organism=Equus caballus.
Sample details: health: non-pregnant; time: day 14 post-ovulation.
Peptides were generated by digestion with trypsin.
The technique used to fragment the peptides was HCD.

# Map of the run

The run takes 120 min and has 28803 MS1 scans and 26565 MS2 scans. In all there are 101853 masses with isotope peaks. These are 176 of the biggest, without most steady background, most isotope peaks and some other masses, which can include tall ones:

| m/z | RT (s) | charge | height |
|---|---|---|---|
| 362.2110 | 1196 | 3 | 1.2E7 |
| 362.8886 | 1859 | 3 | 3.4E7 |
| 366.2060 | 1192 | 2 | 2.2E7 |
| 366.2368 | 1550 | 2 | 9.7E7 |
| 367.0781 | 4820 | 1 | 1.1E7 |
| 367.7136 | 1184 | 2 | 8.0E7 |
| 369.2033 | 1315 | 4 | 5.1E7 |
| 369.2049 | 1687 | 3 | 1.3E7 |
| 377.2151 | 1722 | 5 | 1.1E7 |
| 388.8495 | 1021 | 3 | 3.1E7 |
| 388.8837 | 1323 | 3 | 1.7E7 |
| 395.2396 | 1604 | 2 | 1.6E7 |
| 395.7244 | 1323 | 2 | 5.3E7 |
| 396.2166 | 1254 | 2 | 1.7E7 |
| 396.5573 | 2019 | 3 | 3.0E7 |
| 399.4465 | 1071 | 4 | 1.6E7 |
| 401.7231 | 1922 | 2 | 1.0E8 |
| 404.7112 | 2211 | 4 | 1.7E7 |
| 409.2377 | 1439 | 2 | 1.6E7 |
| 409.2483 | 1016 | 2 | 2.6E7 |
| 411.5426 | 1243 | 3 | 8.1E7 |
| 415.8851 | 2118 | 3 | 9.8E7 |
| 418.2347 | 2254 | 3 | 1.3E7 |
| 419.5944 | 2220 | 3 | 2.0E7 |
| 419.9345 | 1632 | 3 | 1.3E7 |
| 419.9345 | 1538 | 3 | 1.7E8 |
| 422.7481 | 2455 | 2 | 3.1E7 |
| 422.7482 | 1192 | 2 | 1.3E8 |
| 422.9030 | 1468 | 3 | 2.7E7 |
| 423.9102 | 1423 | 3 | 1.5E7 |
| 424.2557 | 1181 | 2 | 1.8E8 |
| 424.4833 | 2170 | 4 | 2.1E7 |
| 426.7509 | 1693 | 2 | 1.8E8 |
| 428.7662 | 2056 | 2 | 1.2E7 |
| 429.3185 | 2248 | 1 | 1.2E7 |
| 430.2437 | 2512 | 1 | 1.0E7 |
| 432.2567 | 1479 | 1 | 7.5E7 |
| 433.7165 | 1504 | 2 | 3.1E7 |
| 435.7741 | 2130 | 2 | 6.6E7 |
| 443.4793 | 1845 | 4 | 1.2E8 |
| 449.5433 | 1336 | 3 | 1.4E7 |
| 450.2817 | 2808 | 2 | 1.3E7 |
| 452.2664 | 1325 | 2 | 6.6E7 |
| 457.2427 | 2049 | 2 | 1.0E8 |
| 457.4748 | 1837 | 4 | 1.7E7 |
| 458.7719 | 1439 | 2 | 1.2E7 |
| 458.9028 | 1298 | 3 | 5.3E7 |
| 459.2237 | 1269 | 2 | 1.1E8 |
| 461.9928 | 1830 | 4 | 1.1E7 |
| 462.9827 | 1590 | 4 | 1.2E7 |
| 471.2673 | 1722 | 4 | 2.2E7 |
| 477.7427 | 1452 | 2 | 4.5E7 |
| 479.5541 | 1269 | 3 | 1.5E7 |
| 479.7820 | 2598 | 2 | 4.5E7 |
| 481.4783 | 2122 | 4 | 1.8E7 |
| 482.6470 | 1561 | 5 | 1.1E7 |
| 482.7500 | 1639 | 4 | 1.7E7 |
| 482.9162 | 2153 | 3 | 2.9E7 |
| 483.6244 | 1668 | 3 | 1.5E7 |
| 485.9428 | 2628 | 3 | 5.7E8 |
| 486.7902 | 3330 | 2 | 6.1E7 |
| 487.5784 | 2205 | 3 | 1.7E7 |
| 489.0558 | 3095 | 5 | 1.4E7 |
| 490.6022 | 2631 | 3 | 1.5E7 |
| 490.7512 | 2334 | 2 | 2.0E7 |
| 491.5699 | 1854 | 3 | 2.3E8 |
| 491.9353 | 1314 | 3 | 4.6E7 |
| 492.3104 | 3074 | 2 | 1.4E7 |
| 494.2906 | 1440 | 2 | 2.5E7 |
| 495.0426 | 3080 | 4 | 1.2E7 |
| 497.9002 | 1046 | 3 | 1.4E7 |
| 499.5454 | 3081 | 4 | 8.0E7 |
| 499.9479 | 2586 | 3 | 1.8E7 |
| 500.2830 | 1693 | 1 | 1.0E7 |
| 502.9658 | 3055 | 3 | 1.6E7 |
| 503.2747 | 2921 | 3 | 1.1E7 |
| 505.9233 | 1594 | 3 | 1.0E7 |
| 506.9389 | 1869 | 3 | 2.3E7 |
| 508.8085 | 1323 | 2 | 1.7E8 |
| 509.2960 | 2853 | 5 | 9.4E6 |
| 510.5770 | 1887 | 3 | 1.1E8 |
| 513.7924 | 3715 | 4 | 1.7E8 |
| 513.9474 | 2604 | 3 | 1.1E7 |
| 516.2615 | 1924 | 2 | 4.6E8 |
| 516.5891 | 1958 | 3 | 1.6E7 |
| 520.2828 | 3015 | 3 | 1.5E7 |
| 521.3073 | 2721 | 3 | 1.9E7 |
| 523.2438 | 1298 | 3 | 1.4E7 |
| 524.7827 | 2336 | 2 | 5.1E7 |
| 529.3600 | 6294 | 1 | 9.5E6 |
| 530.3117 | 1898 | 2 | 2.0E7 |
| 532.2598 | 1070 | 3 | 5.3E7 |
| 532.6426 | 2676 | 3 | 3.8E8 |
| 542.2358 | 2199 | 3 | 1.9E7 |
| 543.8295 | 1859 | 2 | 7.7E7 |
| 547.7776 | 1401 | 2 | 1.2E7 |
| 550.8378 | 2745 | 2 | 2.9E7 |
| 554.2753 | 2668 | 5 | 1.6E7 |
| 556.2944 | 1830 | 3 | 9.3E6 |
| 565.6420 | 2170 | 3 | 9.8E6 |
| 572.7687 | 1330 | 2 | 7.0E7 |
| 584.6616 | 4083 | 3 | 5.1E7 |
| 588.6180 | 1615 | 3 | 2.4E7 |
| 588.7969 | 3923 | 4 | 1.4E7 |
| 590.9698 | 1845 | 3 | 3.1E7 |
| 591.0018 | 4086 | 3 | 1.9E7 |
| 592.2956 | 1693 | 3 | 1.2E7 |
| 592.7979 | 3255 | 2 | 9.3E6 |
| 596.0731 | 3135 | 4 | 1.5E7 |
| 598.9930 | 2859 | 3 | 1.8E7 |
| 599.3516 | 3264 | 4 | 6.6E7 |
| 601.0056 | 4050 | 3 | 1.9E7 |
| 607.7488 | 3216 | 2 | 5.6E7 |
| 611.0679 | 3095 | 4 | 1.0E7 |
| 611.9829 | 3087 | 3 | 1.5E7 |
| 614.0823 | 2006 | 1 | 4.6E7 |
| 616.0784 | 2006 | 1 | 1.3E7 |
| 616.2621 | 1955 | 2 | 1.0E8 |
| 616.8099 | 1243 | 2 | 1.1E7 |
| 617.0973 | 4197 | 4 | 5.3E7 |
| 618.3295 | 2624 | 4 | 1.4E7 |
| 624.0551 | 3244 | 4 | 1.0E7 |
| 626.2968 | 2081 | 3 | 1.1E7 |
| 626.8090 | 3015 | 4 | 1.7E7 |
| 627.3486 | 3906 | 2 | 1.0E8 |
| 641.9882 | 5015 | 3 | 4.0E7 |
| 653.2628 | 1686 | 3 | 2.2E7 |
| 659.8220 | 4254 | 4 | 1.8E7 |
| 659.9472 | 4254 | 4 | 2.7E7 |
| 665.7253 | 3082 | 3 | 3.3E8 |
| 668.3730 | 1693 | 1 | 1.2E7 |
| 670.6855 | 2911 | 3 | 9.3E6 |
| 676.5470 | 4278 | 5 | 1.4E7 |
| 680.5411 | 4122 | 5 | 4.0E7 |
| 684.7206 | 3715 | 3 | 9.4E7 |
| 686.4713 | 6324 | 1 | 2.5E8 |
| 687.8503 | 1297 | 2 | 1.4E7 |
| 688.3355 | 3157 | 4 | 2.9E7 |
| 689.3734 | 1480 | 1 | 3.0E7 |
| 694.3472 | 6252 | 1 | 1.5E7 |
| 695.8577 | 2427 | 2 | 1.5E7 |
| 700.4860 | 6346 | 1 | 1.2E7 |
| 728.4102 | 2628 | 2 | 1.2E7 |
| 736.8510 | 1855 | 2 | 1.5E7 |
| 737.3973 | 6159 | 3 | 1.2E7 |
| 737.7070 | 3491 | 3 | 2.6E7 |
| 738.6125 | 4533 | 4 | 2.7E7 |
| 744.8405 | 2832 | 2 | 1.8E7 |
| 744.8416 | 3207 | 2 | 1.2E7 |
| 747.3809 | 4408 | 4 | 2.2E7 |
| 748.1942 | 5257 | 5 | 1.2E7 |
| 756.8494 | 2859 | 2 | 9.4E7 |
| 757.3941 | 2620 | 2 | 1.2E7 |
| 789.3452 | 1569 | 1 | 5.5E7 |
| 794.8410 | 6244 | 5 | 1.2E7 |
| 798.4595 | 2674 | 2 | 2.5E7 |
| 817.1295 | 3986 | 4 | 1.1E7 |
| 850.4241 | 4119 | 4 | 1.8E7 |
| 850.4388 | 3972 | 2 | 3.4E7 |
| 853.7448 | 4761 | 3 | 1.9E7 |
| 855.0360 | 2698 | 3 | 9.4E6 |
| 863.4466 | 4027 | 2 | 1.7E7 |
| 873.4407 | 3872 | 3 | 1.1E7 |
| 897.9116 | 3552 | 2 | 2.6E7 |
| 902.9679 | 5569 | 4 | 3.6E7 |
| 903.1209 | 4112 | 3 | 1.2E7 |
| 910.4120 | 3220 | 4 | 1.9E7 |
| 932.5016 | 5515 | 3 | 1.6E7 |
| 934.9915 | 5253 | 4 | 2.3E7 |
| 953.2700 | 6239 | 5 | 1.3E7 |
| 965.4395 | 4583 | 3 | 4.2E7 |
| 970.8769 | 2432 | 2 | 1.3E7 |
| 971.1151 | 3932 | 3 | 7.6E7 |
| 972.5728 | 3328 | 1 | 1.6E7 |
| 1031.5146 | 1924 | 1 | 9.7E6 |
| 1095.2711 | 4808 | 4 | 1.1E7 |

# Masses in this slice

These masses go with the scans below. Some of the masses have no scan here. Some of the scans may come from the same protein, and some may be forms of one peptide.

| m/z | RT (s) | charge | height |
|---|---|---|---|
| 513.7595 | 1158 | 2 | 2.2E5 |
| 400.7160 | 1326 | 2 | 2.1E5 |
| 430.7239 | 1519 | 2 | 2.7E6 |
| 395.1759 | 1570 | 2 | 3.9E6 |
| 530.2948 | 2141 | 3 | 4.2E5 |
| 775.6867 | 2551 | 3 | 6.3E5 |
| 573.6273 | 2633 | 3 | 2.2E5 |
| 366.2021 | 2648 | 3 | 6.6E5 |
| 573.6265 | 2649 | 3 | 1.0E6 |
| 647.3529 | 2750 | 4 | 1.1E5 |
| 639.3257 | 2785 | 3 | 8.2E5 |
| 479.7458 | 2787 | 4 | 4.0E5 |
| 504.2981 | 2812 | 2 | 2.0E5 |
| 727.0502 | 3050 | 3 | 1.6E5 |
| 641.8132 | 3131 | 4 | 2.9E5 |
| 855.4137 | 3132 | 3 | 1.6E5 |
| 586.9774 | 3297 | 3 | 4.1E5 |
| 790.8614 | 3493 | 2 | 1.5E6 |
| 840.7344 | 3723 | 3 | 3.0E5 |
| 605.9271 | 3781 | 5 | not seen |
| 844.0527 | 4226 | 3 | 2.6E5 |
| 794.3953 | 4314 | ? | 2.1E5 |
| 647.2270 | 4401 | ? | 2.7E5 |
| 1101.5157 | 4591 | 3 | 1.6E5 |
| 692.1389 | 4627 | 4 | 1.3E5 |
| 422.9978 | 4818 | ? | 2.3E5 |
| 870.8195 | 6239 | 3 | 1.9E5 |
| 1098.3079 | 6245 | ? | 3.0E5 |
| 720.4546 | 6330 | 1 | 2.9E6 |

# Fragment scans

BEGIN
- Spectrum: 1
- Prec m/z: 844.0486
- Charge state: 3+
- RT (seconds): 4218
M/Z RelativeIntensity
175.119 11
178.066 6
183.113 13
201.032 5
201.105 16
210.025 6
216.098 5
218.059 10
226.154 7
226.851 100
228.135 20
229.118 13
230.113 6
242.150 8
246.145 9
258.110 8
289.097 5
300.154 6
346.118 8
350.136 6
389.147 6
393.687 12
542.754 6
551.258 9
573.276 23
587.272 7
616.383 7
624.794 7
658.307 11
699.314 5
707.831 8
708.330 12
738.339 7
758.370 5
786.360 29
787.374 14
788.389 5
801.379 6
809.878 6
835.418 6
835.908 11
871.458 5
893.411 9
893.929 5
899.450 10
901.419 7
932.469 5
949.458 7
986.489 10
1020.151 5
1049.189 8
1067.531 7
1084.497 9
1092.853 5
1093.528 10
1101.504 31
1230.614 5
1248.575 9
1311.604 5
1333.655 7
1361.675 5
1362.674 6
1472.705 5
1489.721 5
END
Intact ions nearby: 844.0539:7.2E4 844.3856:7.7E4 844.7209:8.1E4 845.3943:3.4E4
Assignment: QRAAC(cam)AQLSDFLQEYGTQGC(cam)QV
Posterior probability: 0.90
From: C4a anaphylatoxin (LOC100059239, A0A9L0R7H5)
Peak identities: {"1101.504": "b10", "786.360": "b7", "228.135": "y2-18", "229.118": "y2-17", "393.687": "b7^2", "658.307": "b6", "899.450": "b8", "986.489": "b9", "1248.575": "b11", "551.258": "b10^2", "246.145": "y2", "1084.497": "b10-17", "346.118": "int QGC(cam)", "587.272": "b5", "624.794": "b11^2", "389.147": "y3-17", "801.379": "b14-17^2", "1362.674": "b12+i", "350.136": "int SDF", "809.878": "b14^2", "542.754": "b10-17^2", "758.370": "a7", "1361.675": "b12", "871.458": "a8", "1489.721": "b13", "1472.705": "b13-17"}

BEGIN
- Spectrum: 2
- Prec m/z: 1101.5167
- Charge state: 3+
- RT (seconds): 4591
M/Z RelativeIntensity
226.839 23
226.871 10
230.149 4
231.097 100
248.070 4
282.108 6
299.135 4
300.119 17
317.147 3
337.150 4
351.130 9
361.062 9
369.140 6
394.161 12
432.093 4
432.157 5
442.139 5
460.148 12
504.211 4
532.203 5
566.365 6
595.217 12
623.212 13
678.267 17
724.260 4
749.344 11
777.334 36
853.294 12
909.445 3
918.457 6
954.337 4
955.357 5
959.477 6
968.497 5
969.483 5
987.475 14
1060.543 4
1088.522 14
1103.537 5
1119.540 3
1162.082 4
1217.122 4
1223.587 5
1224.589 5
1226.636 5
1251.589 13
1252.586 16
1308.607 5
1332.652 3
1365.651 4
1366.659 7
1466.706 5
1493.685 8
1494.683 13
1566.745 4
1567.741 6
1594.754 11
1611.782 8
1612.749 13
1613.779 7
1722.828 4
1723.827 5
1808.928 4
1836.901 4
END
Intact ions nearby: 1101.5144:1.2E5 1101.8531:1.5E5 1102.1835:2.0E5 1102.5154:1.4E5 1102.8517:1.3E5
Assignment: C(cam)YTN(-nh3)RVPLTYGGQTKIVETALTPDSC(cam)YPD
Posterior probability: 0.70
From: Joining chain of multimeric IgA and IgM (A0A9L0RV55), if the peptide is right
Peak identities: {"231.097": "y2", "777.334": "b6", "300.119": "int PDS", "678.267": "b5", "1252.586": "b10+i", "1088.522": "b9", "987.475": "b8", "1251.589": "b10", "1494.683": "b13+i", "623.212": "y5-18", "394.161": "y3", "853.294": "y7", "460.148": "int PDSC(cam)", "749.344": "a6", "1594.754": "b14", "1493.685": "b13", "1366.659": "b25-17^2", "1567.741": "a14+i", "282.108": "int PDS-18", "959.477": "b17-17^2", "918.457": "b16^2", "1308.607": "b11", "1723.827": "b15+i", "1224.589": "a10+i", "1223.587": "a10", "1217.122": "b22-17^2", "248.070": "int SC(cam)", "1566.745": "a14", "230.149": "int TK", "1722.828": "b15", "909.445": "b16-18^2"}

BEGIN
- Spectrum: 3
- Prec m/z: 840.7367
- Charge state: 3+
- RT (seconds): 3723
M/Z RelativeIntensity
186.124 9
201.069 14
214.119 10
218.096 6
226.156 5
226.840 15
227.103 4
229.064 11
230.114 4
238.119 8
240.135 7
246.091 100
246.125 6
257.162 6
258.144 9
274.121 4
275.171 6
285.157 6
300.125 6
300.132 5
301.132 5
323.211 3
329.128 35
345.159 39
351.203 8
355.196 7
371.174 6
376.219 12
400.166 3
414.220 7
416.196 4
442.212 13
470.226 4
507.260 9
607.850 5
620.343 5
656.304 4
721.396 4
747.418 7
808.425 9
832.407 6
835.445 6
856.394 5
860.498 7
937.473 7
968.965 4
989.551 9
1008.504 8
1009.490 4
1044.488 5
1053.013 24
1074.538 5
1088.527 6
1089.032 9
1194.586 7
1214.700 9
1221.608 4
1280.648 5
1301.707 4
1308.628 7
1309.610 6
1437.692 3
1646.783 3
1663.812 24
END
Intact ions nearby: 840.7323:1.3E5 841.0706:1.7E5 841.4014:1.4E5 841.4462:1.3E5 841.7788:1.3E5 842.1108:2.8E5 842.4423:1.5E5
Assignment: MNVAPAC(cam)LPEKDWAESTLMTQK
Posterior probability: 0.99
From: Coagulation factor X (F10, F6TDH5)
Peak identities: {"246.091": "b2", "345.159": "b3", "329.128": "int PAC(cam)", "1053.013": "y18^2", "1663.812": "y14", "442.212": "int PAC(cam)L", "376.219": "y3", "229.064": "b2-17", "214.119": "int NV", "186.124": "int NV-28", "808.425": "y7", "507.260": "y4", "1089.032": "y19^2+i", "258.144": "y2-17", "1008.504": "y9", "1308.628": "b12-18", "937.473": "y8", "355.196": "int PEK", "1194.586": "y10", "240.135": "int APA", "1309.610": "y11", "218.096": "a2", "832.407": "y14^2", "1088.527": "y19^2", "371.174": "int C(cam)LP", "257.162": "y2-18", "285.157": "int NVA", "275.171": "y2", "1044.488": "y18-17^2", "620.343": "y5", "230.114": "int TQ", "968.965": "y16^2", "227.103": "int PE", "416.196": "b4", "274.121": "int C(cam)L", "656.304": "int PEKDW", "721.396": "y6", "470.226": "int PEKD", "1646.783": "y14-17", "1437.692": "y12", "400.166": "int APAC(cam)"}

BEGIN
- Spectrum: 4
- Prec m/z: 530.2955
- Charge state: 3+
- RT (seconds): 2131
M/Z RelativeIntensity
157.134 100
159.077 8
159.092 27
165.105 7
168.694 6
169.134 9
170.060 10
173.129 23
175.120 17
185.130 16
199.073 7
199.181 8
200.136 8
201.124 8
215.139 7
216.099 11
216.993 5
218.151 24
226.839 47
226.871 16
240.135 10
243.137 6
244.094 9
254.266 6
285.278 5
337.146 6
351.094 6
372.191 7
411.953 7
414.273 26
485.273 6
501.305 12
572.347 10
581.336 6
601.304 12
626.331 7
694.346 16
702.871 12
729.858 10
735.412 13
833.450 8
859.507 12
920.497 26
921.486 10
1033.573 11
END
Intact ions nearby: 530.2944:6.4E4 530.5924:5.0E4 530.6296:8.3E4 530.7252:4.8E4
Assignment: AINEKLGQYASPVAK
Posterior probability: 0.99
From: C4a anaphylatoxin (LOC100059239, A0A9L0R7H5)
Peak identities: {"157.134": "a2", "920.497": "y9", "414.273": "y4", "218.151": "y2", "185.130": "b2", "735.412": "y7", "501.305": "y5", "702.871": "y13^2", "1033.573": "y10", "216.099": "int NE-28", "572.347": "y6", "244.094": "int NE", "201.124": "y2-17", "159.077": "int AS", "372.191": "int NEK", "581.336": "y11^2", "485.273": "int INEK"}

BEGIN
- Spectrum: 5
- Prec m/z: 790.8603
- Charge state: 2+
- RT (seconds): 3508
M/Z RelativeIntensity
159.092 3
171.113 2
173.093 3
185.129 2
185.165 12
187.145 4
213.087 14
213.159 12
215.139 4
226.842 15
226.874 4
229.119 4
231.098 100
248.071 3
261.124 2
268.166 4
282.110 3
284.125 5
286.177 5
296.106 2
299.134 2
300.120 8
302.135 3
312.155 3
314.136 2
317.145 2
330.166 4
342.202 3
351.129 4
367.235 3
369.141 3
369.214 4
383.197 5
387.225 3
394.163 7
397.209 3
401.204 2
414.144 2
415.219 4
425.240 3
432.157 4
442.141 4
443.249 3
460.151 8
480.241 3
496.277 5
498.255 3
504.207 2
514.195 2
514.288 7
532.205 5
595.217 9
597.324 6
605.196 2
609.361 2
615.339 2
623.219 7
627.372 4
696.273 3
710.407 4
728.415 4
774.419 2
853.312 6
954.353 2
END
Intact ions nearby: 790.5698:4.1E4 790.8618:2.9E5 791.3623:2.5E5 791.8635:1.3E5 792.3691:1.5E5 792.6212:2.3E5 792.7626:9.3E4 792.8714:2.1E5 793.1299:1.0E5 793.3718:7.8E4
Assignment: IVETALTPDSC(cam)YPD
Posterior probability: 0.99
From: Joining chain of multimeric IgA and IgM (A0A9L0RV55)
Peak identities: {"231.098": "y2", "213.087": "y2-18", "213.159": "b2", "185.165": "a2", "460.151": "int PDSC(cam)", "300.120": "int PDS", "623.219": "y5-18", "394.163": "y3", "514.288": "b5", "853.312": "y7", "286.177": "int TAL", "496.277": "b5-18", "284.125": "int ETA-18", "229.119": "int VE", "187.145": "int LT-28", "215.139": "int LT", "728.415": "b7", "415.219": "int ETAL", "330.166": "int VET", "710.407": "b7-18", "268.166": "int TAL-18", "627.372": "b6", "282.110": "int PDS-18", "302.135": "int ETA", "173.093": "int TA", "312.155": "int VET-18", "425.240": "b4-18", "387.225": "int TALT", "248.071": "int SC(cam)", "342.202": "b3", "443.249": "b4", "314.136": "int TPD", "261.124": "int YP", "185.129": "int AL", "609.361": "b6-18", "954.353": "y8", "401.204": "int VETA"}

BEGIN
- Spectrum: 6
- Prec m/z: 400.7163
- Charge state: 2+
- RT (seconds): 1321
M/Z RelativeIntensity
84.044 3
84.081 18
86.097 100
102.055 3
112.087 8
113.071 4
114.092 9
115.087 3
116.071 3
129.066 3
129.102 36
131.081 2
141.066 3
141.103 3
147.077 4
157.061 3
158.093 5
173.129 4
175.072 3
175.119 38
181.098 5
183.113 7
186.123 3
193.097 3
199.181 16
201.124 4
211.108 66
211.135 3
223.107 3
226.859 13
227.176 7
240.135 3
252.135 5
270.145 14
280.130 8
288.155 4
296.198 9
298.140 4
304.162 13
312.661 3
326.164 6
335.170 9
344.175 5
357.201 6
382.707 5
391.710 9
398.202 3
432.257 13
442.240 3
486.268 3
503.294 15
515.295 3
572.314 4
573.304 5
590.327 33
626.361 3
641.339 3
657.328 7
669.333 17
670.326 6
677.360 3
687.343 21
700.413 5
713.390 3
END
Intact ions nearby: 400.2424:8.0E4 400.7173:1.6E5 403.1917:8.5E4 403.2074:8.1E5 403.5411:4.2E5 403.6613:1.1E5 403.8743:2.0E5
Assignment: ISAPQER
Posterior probability: 0.55
Peak identities: {"86.097": "imm. L/I", "175.119": "y1", "687.343": "y6", "669.333": "y6-18", "304.162": "y2", "391.710": "precursor-18^2", "335.170": "y6-18^2", "112.087": "imm. R-17", "183.113": "b2-18", "158.093": "y1-17", "344.175": "y6^2", "201.124": "b2", "173.129": "a2", "102.055": "imm. E", "84.044": "imm. E-18"}

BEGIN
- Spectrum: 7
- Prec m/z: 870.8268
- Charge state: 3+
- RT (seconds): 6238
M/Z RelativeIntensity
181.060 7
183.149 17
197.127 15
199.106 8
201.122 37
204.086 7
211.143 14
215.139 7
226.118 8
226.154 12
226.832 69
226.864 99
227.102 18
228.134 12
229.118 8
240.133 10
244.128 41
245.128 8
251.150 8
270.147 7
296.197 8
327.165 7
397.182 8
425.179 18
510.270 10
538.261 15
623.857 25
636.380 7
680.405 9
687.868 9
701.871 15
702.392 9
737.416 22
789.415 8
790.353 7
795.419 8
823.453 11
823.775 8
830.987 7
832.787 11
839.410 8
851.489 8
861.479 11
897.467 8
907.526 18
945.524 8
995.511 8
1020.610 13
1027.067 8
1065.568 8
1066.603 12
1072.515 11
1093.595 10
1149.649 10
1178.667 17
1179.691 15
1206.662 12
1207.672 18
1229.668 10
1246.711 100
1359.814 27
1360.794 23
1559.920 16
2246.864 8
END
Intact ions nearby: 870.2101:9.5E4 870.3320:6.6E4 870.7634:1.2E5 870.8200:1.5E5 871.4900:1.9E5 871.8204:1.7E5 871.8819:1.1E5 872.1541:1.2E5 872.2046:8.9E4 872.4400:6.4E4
Assignment: not identified

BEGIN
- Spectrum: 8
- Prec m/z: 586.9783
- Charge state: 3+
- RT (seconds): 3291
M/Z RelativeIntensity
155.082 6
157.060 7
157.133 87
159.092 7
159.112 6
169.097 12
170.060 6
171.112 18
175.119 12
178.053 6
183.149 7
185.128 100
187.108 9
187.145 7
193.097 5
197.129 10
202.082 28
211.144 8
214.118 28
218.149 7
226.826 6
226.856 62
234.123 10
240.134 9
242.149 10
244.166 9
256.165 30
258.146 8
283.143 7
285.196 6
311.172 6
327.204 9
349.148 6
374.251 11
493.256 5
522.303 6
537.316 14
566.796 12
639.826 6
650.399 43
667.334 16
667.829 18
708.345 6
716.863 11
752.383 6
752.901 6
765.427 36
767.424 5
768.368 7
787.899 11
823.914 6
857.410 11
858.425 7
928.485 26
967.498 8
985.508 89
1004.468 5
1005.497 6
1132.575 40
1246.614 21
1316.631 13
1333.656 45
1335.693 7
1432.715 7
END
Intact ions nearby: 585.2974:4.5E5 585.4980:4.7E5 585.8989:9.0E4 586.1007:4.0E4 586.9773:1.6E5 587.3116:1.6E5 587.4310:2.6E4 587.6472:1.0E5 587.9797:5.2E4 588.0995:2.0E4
Assignment: LAAAVSNFGYDLYRAK
Posterior probability: 0.99
From: Serpin family F member 1 (SERPINF1, A0A9L0TIY3)
Peak identities: {"185.128": "b2", "985.508": "y8", "157.133": "a2", "1333.656": "y11", "650.399": "y5", "1132.575": "y9", "765.427": "y6", "256.165": "b3", "214.118": "int AAA", "202.082": "int SN", "928.485": "y7", "1246.614": "y10", "171.112": "int AV", "667.334": "y11^2", "537.316": "y4", "1316.631": "y11-17", "566.796": "y9^2", "169.097": "int VS-18", "374.251": "y3", "787.899": "y14^2", "716.863": "y12^2", "242.149": "int AAV", "240.134": "int AVS-18", "187.108": "int VS", "327.204": "b4", "258.146": "int AVS", "967.498": "y8-18", "1432.715": "y12", "218.149": "y2", "708.345": "y12-17^2", "752.383": "y13^2", "159.112": "int VS-28", "349.148": "int SNF", "493.256": "y8^2"}

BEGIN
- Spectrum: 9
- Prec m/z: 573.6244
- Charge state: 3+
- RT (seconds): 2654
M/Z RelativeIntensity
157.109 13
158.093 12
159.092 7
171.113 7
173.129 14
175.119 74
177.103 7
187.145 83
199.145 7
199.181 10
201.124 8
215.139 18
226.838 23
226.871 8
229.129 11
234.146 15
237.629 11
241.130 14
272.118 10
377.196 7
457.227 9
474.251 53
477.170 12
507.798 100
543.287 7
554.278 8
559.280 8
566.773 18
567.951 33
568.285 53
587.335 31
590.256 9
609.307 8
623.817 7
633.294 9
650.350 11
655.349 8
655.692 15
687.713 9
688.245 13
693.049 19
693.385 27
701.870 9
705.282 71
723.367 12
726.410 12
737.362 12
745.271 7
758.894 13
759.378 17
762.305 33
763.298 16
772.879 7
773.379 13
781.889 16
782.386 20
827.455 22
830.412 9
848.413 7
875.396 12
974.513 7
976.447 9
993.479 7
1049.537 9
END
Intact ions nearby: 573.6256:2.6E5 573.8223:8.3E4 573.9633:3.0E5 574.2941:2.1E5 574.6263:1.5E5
Assignment: RC(cam)C(cam)LDGLTRLPMAR
Posterior probability: 0.99
From: C4a anaphylatoxin (LOC100059239, A0A9L0R7H5)
Peak identities: {"507.798": "y9^2", "187.145": "int LT-28", "175.119": "y1", "705.282": "b5", "474.251": "y4", "568.285": "precursor-17^3+i", "567.951": "precursor-17^3", "762.305": "b6", "587.335": "y5", "827.455": "y7-17", "782.386": "y13^2+i", "215.139": "int LT", "566.773": "b9^2", "781.889": "y13^2", "157.109": "y1-18", "773.379": "y13-17^2", "158.093": "y1-17", "726.410": "y6-17", "477.170": "b3", "737.362": "b12^2", "875.396": "b7", "237.629": "y4^2", "229.129": "y2-17", "701.870": "y12^2", "457.227": "y4-17", "590.256": "b4", "377.196": "y3", "171.113": "int GL", "772.879": "b13^2", "745.271": "b6-17"}

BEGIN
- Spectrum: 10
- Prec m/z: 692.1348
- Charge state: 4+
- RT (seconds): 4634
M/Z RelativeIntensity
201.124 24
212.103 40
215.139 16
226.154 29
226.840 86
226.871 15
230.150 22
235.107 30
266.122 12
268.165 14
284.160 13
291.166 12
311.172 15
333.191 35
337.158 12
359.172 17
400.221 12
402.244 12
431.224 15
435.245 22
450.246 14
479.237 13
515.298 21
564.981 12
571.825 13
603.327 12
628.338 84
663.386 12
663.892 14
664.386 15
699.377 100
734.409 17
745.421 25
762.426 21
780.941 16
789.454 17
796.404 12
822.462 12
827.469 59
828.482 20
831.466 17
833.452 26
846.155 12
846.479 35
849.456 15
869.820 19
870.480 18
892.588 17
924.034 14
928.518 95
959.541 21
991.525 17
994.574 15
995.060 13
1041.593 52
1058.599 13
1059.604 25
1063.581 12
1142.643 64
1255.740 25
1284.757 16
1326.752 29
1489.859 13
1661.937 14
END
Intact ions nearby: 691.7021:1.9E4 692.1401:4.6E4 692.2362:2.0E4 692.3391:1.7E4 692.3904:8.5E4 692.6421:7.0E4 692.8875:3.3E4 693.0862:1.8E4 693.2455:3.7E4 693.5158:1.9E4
Assignment: ASAGLLGAHAAAITAYALTLTKAPENLR
Posterior probability: 0.90
From: C4a anaphylatoxin (LOC100059239, A0A9L0R7H5)
Peak identities: {"699.377": "y6", "928.518": "y8", "628.338": "y5", "1142.643": "y10", "827.469": "y7", "1041.593": "y9", "212.103": "b3-18", "235.107": "int AY", "1326.752": "y12", "745.421": "y13^2", "1255.740": "y11", "230.150": "int TK", "869.820": "y26^3", "831.466": "y15^2", "789.454": "y23^3", "991.525": "b12", "780.941": "y14^2", "215.139": "int IT", "849.456": "b10", "994.574": "y19^2", "663.892": "y12^2", "1661.937": "y15", "571.825": "y10^2", "1489.859": "y13", "400.221": "b5", "337.158": "int GAHA", "846.155": "y25^3", "822.462": "y15-18^2", "402.244": "y3", "663.386": "y19^3", "603.327": "b14^2"}

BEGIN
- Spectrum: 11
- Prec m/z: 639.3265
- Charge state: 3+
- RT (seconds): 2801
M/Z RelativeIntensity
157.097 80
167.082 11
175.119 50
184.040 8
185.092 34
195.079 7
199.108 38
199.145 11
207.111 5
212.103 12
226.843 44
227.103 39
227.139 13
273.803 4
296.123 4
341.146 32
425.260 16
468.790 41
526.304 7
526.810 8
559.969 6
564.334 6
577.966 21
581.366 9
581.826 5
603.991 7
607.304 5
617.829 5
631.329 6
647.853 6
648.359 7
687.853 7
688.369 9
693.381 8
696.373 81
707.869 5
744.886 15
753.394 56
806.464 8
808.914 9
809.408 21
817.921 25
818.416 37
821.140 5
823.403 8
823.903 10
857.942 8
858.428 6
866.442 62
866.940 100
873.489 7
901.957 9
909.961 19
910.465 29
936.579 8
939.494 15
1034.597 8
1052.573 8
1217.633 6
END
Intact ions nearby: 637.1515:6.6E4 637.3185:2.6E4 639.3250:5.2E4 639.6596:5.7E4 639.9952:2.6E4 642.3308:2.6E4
Assignment: PSPENPNEDILERHIR
Posterior probability: 0.99
From: Joining chain of multimeric IgA and IgM (A0A9L0RV55)
Peak identities: {"866.940": "y14^2+i", "696.373": "y11^2", "157.097": "a2", "866.442": "y14^2", "753.394": "y12^2", "175.119": "y1", "468.790": "y7^2", "227.103": "int PE", "199.108": "int PE-28", "818.416": "y13^2+i", "185.092": "b2", "341.146": "int PEN", "910.465": "y15^2+i", "817.921": "y13^2", "577.966": "y14^3", "809.408": "y13-17^2", "909.961": "y15^2", "425.260": "y3", "744.886": "y12-17^2", "212.103": "int NP", "167.082": "b2-18", "581.366": "y4", "808.914": "y13-18^2", "806.464": "y6-17", "693.381": "y5-17", "936.579": "y7", "526.810": "y8^2+i", "857.942": "y14-17^2", "648.359": "y10^2+i", "687.853": "y11-17^2", "526.304": "y8^2", "647.853": "y10^2", "564.334": "y4-17", "581.826": "y9-18^2"}

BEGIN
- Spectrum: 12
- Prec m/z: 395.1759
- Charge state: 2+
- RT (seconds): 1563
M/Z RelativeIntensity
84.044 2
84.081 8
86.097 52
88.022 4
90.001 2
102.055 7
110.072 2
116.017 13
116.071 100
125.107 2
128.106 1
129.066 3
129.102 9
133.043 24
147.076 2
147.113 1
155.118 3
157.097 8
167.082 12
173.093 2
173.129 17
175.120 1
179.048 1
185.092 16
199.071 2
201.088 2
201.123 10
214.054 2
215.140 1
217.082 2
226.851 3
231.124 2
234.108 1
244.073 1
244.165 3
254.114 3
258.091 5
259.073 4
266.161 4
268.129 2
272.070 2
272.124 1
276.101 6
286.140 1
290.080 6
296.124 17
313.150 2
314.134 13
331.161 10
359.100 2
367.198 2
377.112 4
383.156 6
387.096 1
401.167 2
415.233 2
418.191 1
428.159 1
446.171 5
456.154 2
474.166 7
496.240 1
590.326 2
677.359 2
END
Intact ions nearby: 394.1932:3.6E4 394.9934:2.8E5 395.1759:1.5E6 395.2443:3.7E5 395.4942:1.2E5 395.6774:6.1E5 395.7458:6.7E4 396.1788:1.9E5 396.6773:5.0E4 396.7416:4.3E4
Assignment: LSPSEC(cam)P
Posterior probability: 0.75
From: Ig-like domain-containing protein (A0A9L0TM00), if the peptide is right
Peak identities: {"116.071": "y1", "86.097": "imm. L/I", "133.043": "imm. C(cam)", "296.124": "int PSE-18", "173.129": "a2", "185.092": "int SP", "314.134": "int PSE", "167.082": "int SP-18", "201.123": "b2", "157.097": "int SP-28", "102.055": "imm. E", "474.166": "y4-18", "276.101": "y2", "290.080": "int EC(cam)", "258.091": "y2-18", "377.112": "int SEC(cam)", "254.114": "int SPS-18", "84.044": "imm. E-18", "401.167": "int SPSE", "217.082": "int SE", "199.071": "int SE-18", "367.198": "b4-18", "359.100": "int SEC(cam)-18", "272.070": "int EC(cam)-18", "272.124": "int SPS", "496.240": "b5-18"}

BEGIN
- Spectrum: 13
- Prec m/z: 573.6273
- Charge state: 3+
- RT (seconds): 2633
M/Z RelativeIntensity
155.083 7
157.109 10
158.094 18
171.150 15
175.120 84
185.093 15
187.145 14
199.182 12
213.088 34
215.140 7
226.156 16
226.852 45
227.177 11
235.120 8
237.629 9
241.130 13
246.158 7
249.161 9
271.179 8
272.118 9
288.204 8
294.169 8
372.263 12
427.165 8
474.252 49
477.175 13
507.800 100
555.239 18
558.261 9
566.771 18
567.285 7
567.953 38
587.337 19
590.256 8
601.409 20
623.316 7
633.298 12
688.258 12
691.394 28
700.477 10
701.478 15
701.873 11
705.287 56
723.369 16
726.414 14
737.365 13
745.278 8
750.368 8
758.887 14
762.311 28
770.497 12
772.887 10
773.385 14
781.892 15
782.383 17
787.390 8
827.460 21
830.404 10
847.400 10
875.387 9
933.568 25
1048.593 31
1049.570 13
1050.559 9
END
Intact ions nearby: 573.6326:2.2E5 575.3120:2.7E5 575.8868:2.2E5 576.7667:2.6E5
Same precursor as scan 9 and at about the same time. Shared peaks include scan 9's b13^2, y1, y4, y4^2, y5, y9^2, y12^2 and y13^2.
Assignment: RC(cam)C(cam)LDGLTRLPMAR
Posterior probability: 0.99
From: C4a anaphylatoxin (LOC100059239, A0A9L0R7H5)
Peak identities: {"507.800": "y9^2", "175.120": "y1", "705.287": "b5", "474.252": "y4", "567.953": "precursor-17^3", "762.311": "b6", "827.460": "y7-17", "587.337": "y5", "566.771": "b9^2", "158.094": "y1-17", "781.892": "y13^2", "773.385": "b13^2+i", "187.145": "int LT-28", "726.414": "y6-17", "737.365": "b12^2", "477.175": "b3", "688.258": "b5-17", "701.873": "y12^2", "157.109": "y1-18", "847.400": "a7", "772.887": "b13^2", "875.387": "b7", "237.629": "y4^2", "558.261": "b9-17^2", "294.169": "y5^2", "745.278": "b6-17", "590.256": "b4", "246.158": "y2", "215.140": "int LT", "623.316": "b10^2"}

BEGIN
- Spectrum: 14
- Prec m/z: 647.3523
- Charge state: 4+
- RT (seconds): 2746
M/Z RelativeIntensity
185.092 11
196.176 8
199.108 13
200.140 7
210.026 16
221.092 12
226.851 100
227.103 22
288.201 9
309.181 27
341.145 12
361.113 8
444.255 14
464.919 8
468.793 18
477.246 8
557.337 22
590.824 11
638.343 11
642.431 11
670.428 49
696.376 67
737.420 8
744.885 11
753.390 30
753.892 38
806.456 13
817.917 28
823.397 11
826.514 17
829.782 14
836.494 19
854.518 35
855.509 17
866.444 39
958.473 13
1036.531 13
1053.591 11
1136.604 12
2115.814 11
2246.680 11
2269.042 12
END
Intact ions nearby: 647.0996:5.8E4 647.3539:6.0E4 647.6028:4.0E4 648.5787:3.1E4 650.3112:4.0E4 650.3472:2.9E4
Assignment: VTSRIIPSPENPNEDILERHIR at M+1
Posterior probability: 0.90
From: Joining chain of multimeric IgA and IgM (A0A9L0RV55)
Peak identities: {"696.376": "y11^2", "670.428": "b6", "866.444": "y14^2", "753.892": "y12^2+i", "854.518": "b8", "753.390": "y12^2", "817.917": "y13^2", "227.103": "int PE", "557.337": "b5", "836.494": "b8-18", "468.793": "y7^2", "826.514": "a8", "444.255": "b4", "199.108": "int PE-28", "806.456": "y6-17", "958.473": "y16^2", "341.145": "int PEN", "744.885": "y12-17^2", "642.431": "a6", "590.824": "y9^2", "185.092": "int PS", "288.201": "y2"}

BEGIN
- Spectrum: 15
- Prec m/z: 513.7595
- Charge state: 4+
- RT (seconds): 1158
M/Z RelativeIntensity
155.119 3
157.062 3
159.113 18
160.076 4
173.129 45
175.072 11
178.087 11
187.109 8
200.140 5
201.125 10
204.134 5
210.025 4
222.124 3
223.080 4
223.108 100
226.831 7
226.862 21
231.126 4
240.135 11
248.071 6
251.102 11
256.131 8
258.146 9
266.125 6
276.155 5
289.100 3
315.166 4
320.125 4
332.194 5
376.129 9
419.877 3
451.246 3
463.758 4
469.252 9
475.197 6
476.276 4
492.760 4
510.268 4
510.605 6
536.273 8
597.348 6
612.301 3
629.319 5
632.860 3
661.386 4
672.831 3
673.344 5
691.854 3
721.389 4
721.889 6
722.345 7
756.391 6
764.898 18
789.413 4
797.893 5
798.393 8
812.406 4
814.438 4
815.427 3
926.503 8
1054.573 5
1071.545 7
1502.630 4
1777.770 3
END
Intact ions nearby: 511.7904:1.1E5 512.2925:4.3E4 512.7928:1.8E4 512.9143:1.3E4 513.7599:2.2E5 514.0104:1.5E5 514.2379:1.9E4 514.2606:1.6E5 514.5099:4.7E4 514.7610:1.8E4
Assignment: SYSSVSC(cam)QVKHQGKTVEK
Posterior probability: 0.90
From: Ig-like domain-containing protein (A0A9L0TM00)
Peak identities: {"223.108": "a2", "764.898": "y13^2", "251.102": "b2", "258.146": "y2-18", "376.129": "int SC(cam)Q", "926.503": "y8", "475.197": "int VSC(cam)Q", "721.889": "y12^2+i", "510.605": "y13^3+i", "756.391": "y13-17^2", "276.155": "y2", "814.438": "y14^2", "463.758": "y8^2", "510.268": "y13^3", "476.276": "y4", "661.386": "y6", "721.389": "y12^2", "320.125": "b3-18", "632.860": "y11-17^2"}

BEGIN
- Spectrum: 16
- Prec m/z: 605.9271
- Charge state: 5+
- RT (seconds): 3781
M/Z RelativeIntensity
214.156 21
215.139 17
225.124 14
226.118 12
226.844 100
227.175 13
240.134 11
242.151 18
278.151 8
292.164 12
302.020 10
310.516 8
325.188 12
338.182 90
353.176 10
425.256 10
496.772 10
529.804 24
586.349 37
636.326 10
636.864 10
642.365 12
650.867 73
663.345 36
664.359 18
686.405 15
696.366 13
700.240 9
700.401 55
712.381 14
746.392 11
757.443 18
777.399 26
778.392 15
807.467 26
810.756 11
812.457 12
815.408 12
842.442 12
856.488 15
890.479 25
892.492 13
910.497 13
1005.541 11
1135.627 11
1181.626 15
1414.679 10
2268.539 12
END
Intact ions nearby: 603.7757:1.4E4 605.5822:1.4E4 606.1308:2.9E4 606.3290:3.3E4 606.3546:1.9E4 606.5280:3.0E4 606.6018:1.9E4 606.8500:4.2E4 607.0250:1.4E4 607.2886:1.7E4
Assignment: ILQIENEGAIHREEIVYKLNPLDYR
Posterior probability: 0.90
From: C4a anaphylatoxin (LOC100059239, A0A9L0R7H5)
Peak identities: {"338.182": "y2", "663.345": "y5", "890.479": "y7", "242.151": "int GAI", "1181.626": "y9", "227.175": "b2", "325.188": "int LNP"}

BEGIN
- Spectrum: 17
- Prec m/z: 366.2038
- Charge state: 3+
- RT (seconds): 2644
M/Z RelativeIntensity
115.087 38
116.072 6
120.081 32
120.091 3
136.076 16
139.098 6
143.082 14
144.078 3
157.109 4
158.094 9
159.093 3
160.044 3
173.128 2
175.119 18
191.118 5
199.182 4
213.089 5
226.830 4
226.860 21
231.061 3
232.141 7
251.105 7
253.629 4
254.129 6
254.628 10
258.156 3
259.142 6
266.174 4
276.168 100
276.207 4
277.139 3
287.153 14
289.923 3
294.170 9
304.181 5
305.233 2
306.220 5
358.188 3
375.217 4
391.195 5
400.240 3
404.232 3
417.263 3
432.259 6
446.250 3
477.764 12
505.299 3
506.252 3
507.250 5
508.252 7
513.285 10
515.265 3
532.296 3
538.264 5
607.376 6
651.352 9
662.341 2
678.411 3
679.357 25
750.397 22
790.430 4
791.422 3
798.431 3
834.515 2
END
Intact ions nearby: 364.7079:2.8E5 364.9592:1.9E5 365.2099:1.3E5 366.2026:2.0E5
Assignment: AAFRLFDTR
Posterior probability: 0.90
From: C4a anaphylatoxin (LOC100059239, A0A9L0R7H5)
Peak identities: {"276.168": "y2", "115.087": "a2", "120.081": "imm. F", "175.119": "y1", "143.082": "b2", "477.764": "y7^2", "513.285": "y8^2", "651.352": "y5", "158.094": "y1-17", "259.142": "y2-17", "391.195": "y3", "538.264": "y4", "157.109": "y1-18", "375.217": "int AFR", "790.430": "y6-17", "404.232": "y6^2", "446.250": "b4", "417.263": "int FRL", "258.156": "y2-18"}

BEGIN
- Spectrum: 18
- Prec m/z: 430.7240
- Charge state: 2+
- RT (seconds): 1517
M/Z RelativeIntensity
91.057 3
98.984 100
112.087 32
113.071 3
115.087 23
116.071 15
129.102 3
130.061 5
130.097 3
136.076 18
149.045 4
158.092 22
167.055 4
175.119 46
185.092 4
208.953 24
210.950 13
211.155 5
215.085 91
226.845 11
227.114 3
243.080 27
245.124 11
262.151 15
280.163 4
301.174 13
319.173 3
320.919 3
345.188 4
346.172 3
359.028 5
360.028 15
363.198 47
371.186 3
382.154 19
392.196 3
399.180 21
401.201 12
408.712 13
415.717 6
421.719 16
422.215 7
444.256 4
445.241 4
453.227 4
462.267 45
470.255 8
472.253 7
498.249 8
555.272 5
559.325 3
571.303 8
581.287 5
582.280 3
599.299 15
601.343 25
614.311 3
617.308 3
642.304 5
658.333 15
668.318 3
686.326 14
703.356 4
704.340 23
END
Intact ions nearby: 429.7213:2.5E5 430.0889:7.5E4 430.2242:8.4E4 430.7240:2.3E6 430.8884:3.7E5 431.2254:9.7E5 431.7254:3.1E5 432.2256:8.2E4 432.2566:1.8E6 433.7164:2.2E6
Assignment: C(pyrocam)VRVTSR
Posterior probability: 0.75
From: Joining chain of multimeric IgA and IgM (A0A9L0RV55), if the peptide is right
Peak identities: {"215.085": "a2", "363.198": "y3", "175.119": "y1", "462.267": "y4", "112.087": "imm. R-17", "243.080": "b2", "601.343": "y5-17", "158.092": "y1-17", "399.180": "b3", "382.154": "b3-17", "421.719": "precursor-18^2", "599.299": "b5", "658.333": "a6", "262.151": "y2", "686.326": "b6", "301.174": "y5-17^2", "245.124": "y2-17", "470.255": "a4", "571.303": "a5", "498.249": "b4", "422.215": "precursor-17^2", "581.287": "b5-18", "444.256": "y4-18", "345.188": "y3-18", "445.241": "y4-17", "668.318": "b6-18", "346.172": "y3-17", "371.186": "a3"}

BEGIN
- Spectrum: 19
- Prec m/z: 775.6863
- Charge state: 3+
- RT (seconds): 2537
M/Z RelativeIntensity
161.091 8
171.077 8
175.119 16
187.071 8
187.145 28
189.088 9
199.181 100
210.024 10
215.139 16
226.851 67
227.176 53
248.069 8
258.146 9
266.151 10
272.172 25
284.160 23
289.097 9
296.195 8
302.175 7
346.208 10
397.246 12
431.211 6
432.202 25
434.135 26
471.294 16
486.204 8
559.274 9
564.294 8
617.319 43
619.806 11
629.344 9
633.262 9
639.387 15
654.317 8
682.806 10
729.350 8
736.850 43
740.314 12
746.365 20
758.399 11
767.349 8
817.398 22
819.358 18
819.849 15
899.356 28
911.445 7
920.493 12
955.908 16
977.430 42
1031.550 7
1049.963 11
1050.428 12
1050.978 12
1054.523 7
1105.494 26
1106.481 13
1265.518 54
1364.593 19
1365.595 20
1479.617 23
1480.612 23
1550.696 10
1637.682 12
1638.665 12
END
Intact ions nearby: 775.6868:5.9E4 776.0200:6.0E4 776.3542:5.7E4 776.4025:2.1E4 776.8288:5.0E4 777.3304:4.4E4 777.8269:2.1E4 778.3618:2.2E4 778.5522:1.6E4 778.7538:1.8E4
Assignment: LLSTLC(cam)SADVC(cam)QC(cam)AEGKC(cam)PR
Posterior probability: 0.99
From: C4a anaphylatoxin (LOC100059239, A0A9L0R7H5)
Peak identities: {"199.181": "a2", "1265.518": "y10", "227.176": "b2", "617.319": "y5", "977.430": "y8", "187.145": "int TL-28", "899.356": "y15^2", "434.135": "int C(cam)SAD", "1105.494": "y9", "272.172": "y2", "432.202": "y3", "1480.612": "y12+i", "1479.617": "y12", "817.398": "y7", "1365.595": "y11+i", "746.365": "y6", "1364.593": "y11", "175.119": "y1", "955.908": "y16^2", "215.139": "int TL", "1106.481": "y19^2", "397.246": "b4-18", "1637.682": "y14", "740.314": "y12^2", "682.806": "y11^2", "289.097": "int C(cam)Q", "633.262": "y10^2", "189.088": "int ST", "171.077": "int ST-18", "296.195": "b3-18", "161.091": "int ST-28", "187.071": "int AD", "248.069": "int C(cam)S"}

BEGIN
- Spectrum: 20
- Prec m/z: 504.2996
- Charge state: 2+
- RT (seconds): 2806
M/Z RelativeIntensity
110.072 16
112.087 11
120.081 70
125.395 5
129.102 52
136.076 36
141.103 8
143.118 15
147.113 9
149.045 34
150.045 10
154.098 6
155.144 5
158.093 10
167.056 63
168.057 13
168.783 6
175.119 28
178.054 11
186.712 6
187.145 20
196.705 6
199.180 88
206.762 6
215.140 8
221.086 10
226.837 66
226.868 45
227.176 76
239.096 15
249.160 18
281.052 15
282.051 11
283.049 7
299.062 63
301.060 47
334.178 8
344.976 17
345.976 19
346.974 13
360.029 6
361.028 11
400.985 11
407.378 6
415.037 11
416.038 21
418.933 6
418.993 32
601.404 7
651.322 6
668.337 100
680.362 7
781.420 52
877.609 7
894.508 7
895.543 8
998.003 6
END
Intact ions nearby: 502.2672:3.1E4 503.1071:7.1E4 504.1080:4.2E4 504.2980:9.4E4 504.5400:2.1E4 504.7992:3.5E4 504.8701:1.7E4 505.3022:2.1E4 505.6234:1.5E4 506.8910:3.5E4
Assignment: LLIYRSN(deam)K
Posterior probability: 0.60
Also possible: LLIYGVSSR (0.20)
Another sequence also explains some of the peaks.
From: Immmunoglobulin lambda light chain variable region (IGL, A0A0A1E439), if the peptide is right
Peak identities (first sequence): {"668.337": "y5", "199.180": "a2", "227.176": "b2", "781.420": "y6", "129.102": "y1-18", "136.076": "imm. Y", "112.087": "imm. R-17", "147.113": "y1", "894.508": "y7"}

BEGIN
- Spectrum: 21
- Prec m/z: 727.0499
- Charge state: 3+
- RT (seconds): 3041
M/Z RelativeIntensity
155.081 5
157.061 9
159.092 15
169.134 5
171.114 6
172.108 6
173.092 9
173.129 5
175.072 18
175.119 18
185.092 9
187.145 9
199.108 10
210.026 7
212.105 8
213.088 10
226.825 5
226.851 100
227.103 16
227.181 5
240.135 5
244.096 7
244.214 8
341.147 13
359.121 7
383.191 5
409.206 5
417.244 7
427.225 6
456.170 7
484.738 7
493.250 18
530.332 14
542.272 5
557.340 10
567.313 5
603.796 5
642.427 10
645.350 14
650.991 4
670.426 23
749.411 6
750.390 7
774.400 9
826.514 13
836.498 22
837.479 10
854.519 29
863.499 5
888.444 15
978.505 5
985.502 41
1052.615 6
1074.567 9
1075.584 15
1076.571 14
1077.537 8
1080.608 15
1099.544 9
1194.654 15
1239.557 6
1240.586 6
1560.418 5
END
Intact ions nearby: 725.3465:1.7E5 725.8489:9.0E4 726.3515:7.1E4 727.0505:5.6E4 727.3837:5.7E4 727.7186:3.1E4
Assignment: VTSRIIPSPENPNEDILER
Posterior probability: 0.99
From: Joining chain of multimeric IgA and IgM (A0A9L0RV55)
Peak identities: {"985.502": "y8", "854.519": "b8", "670.426": "b6", "836.498": "b8-18", "175.119": "y1", "493.250": "y8^2", "888.444": "y7", "1194.654": "b11", "1080.608": "b10", "530.332": "y4", "645.350": "y5", "341.147": "int PEN", "826.514": "a8", "837.479": "b8-17", "642.427": "a6", "557.340": "b5", "774.400": "y6", "1099.544": "y9", "359.121": "int NED", "484.738": "y8-17^2", "456.170": "int PNED", "417.244": "y3", "1052.615": "a10", "427.225": "b4-17", "173.129": "a2"}

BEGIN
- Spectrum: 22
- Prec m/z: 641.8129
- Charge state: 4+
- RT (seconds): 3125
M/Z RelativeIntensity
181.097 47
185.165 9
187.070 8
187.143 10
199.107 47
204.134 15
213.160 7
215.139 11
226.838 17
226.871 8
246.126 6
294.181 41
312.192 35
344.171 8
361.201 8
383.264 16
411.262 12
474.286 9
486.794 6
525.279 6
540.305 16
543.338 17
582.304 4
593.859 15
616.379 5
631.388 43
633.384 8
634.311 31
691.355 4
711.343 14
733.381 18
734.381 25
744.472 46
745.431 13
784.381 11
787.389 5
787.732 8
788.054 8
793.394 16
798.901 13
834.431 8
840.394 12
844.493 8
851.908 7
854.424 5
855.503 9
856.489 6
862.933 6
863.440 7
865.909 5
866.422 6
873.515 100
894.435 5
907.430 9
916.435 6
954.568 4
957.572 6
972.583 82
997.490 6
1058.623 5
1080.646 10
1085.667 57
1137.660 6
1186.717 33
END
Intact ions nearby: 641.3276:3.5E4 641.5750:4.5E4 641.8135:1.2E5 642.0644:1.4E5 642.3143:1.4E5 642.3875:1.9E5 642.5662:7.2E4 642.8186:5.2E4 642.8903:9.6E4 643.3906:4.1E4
Assignment: DAPRAAEEQESRVQYTVC(cam)IWR
Posterior probability: 0.99
From: C4a anaphylatoxin (LOC100059239, A0A9L0R7H5)
Peak identities: {"634.311": "y4", "734.381": "y11^2", "733.381": "y5", "793.394": "y19^3", "711.343": "b7", "798.901": "y12^2", "840.394": "b8", "784.381": "b14^2", "474.286": "y3", "907.430": "b16-18^2", "187.070": "b2", "361.201": "y2", "344.171": "y2-17", "834.431": "y6", "863.440": "y13^2+i", "997.490": "y7", "916.435": "b16^2", "862.933": "y13^2", "525.279": "int PRAAE", "854.424": "y13-17^2", "865.909": "b15^2", "582.304": "b6"}

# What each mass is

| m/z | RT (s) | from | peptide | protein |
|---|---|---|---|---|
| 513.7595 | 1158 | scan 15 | SYSSVSC(cam)QVKHQGKTVEK | Ig-like domain-containing protein (A0A9L0TM00) |
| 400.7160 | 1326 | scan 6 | ISAPQER (uncertain) | - |
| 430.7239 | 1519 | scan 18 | C(pyrocam)VRVTSR (uncertain) | Joining chain of multimeric IgA and IgM (A0A9L0RV55), if the peptide is right |
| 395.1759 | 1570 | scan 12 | LSPSEC(cam)P (uncertain) | Ig-like domain-containing protein (A0A9L0TM00), if the peptide is right |
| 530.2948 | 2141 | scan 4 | AINEKLGQYASPVAK | C4a anaphylatoxin (A0A9L0R7H5) |
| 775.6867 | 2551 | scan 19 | LLSTLC(cam)SADVC(cam)QC(cam)AEGKC(cam)PR | C4a anaphylatoxin (A0A9L0R7H5) |
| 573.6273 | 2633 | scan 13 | RC(cam)C(cam)LDGLTRLPMAR | C4a anaphylatoxin (A0A9L0R7H5) |
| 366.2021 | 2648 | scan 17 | AAFRLFDTR | C4a anaphylatoxin (A0A9L0R7H5) |
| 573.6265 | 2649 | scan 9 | RC(cam)C(cam)LDGLTRLPMAR | C4a anaphylatoxin (A0A9L0R7H5) |
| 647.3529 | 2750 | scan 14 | VTSRIIPSPENPNEDILERHIR at M+1 | Joining chain of multimeric IgA and IgM (A0A9L0RV55) |
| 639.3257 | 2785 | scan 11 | PSPENPNEDILERHIR | Joining chain of multimeric IgA and IgM (A0A9L0RV55) |
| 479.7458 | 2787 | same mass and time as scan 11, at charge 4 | PSPENPNEDILERHIR | Joining chain of multimeric IgA and IgM (A0A9L0RV55) |
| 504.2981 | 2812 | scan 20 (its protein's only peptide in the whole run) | LLIYRSN(deam)K (uncertain) | IGL, if the peptide is right (rests on one peptide) |
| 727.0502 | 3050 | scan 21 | VTSRIIPSPENPNEDILER | Joining chain of multimeric IgA and IgM (A0A9L0RV55) |
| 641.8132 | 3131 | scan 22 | DAPRAAEEQESRVQYTVC(cam)IWR | C4a anaphylatoxin (A0A9L0R7H5) |
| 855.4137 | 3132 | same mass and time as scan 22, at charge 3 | DAPRAAEEQESRVQYTVC(cam)IWR | C4a anaphylatoxin (A0A9L0R7H5) |
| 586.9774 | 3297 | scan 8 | LAAAVSNFGYDLYRAK | SERPINF1 |
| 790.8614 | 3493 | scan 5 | IVETALTPDSC(cam)YPD | Joining chain of multimeric IgA and IgM (A0A9L0RV55) |
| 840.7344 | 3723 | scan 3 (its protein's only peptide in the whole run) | MNVAPAC(cam)LPEKDWAESTLMTQK | F10 (rests on one peptide) |
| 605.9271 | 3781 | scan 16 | ILQIENEGAIHREEIVYKLNPLDYR | C4a anaphylatoxin (A0A9L0R7H5) |
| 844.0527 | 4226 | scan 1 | QRAAC(cam)AQLSDFLQEYGTQGC(cam)QV | C4a anaphylatoxin (A0A9L0R7H5) |
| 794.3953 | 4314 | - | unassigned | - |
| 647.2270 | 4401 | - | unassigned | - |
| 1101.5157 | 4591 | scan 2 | C(cam)YTN(-nh3)RVPLTYGGQTKIVETALTPDSC(cam)YPD (uncertain) | Joining chain of multimeric IgA and IgM (A0A9L0RV55), if the peptide is right |
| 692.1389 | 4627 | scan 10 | ASAGLLGAHAAAITAYALTLTKAPENLR | C4a anaphylatoxin (A0A9L0R7H5) |
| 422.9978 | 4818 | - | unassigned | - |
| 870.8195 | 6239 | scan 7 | unassigned | - |
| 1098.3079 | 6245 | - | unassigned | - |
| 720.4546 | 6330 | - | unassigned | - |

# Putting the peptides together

- Scans 1, 4, 9, 10, 13, 16, 17, 19 and 22: 8 peptides of C4a anaphylatoxin (LOC100059239, A0A9L0R7H5). These scans cover residues 686-714, 930-954, 1183-1210, 1454-1474, 1578-1597, 1638-1646 and 1723-1744 of its 1744 residues.
- Scans 5, 11, 14 and 21: 4 peptides of Joining chain of multimeric IgA and IgM (A0A9L0RV55). These scans cover residues 234-255 and 338-351 of its 351 residues. Scans 2 and 18 may belong here too.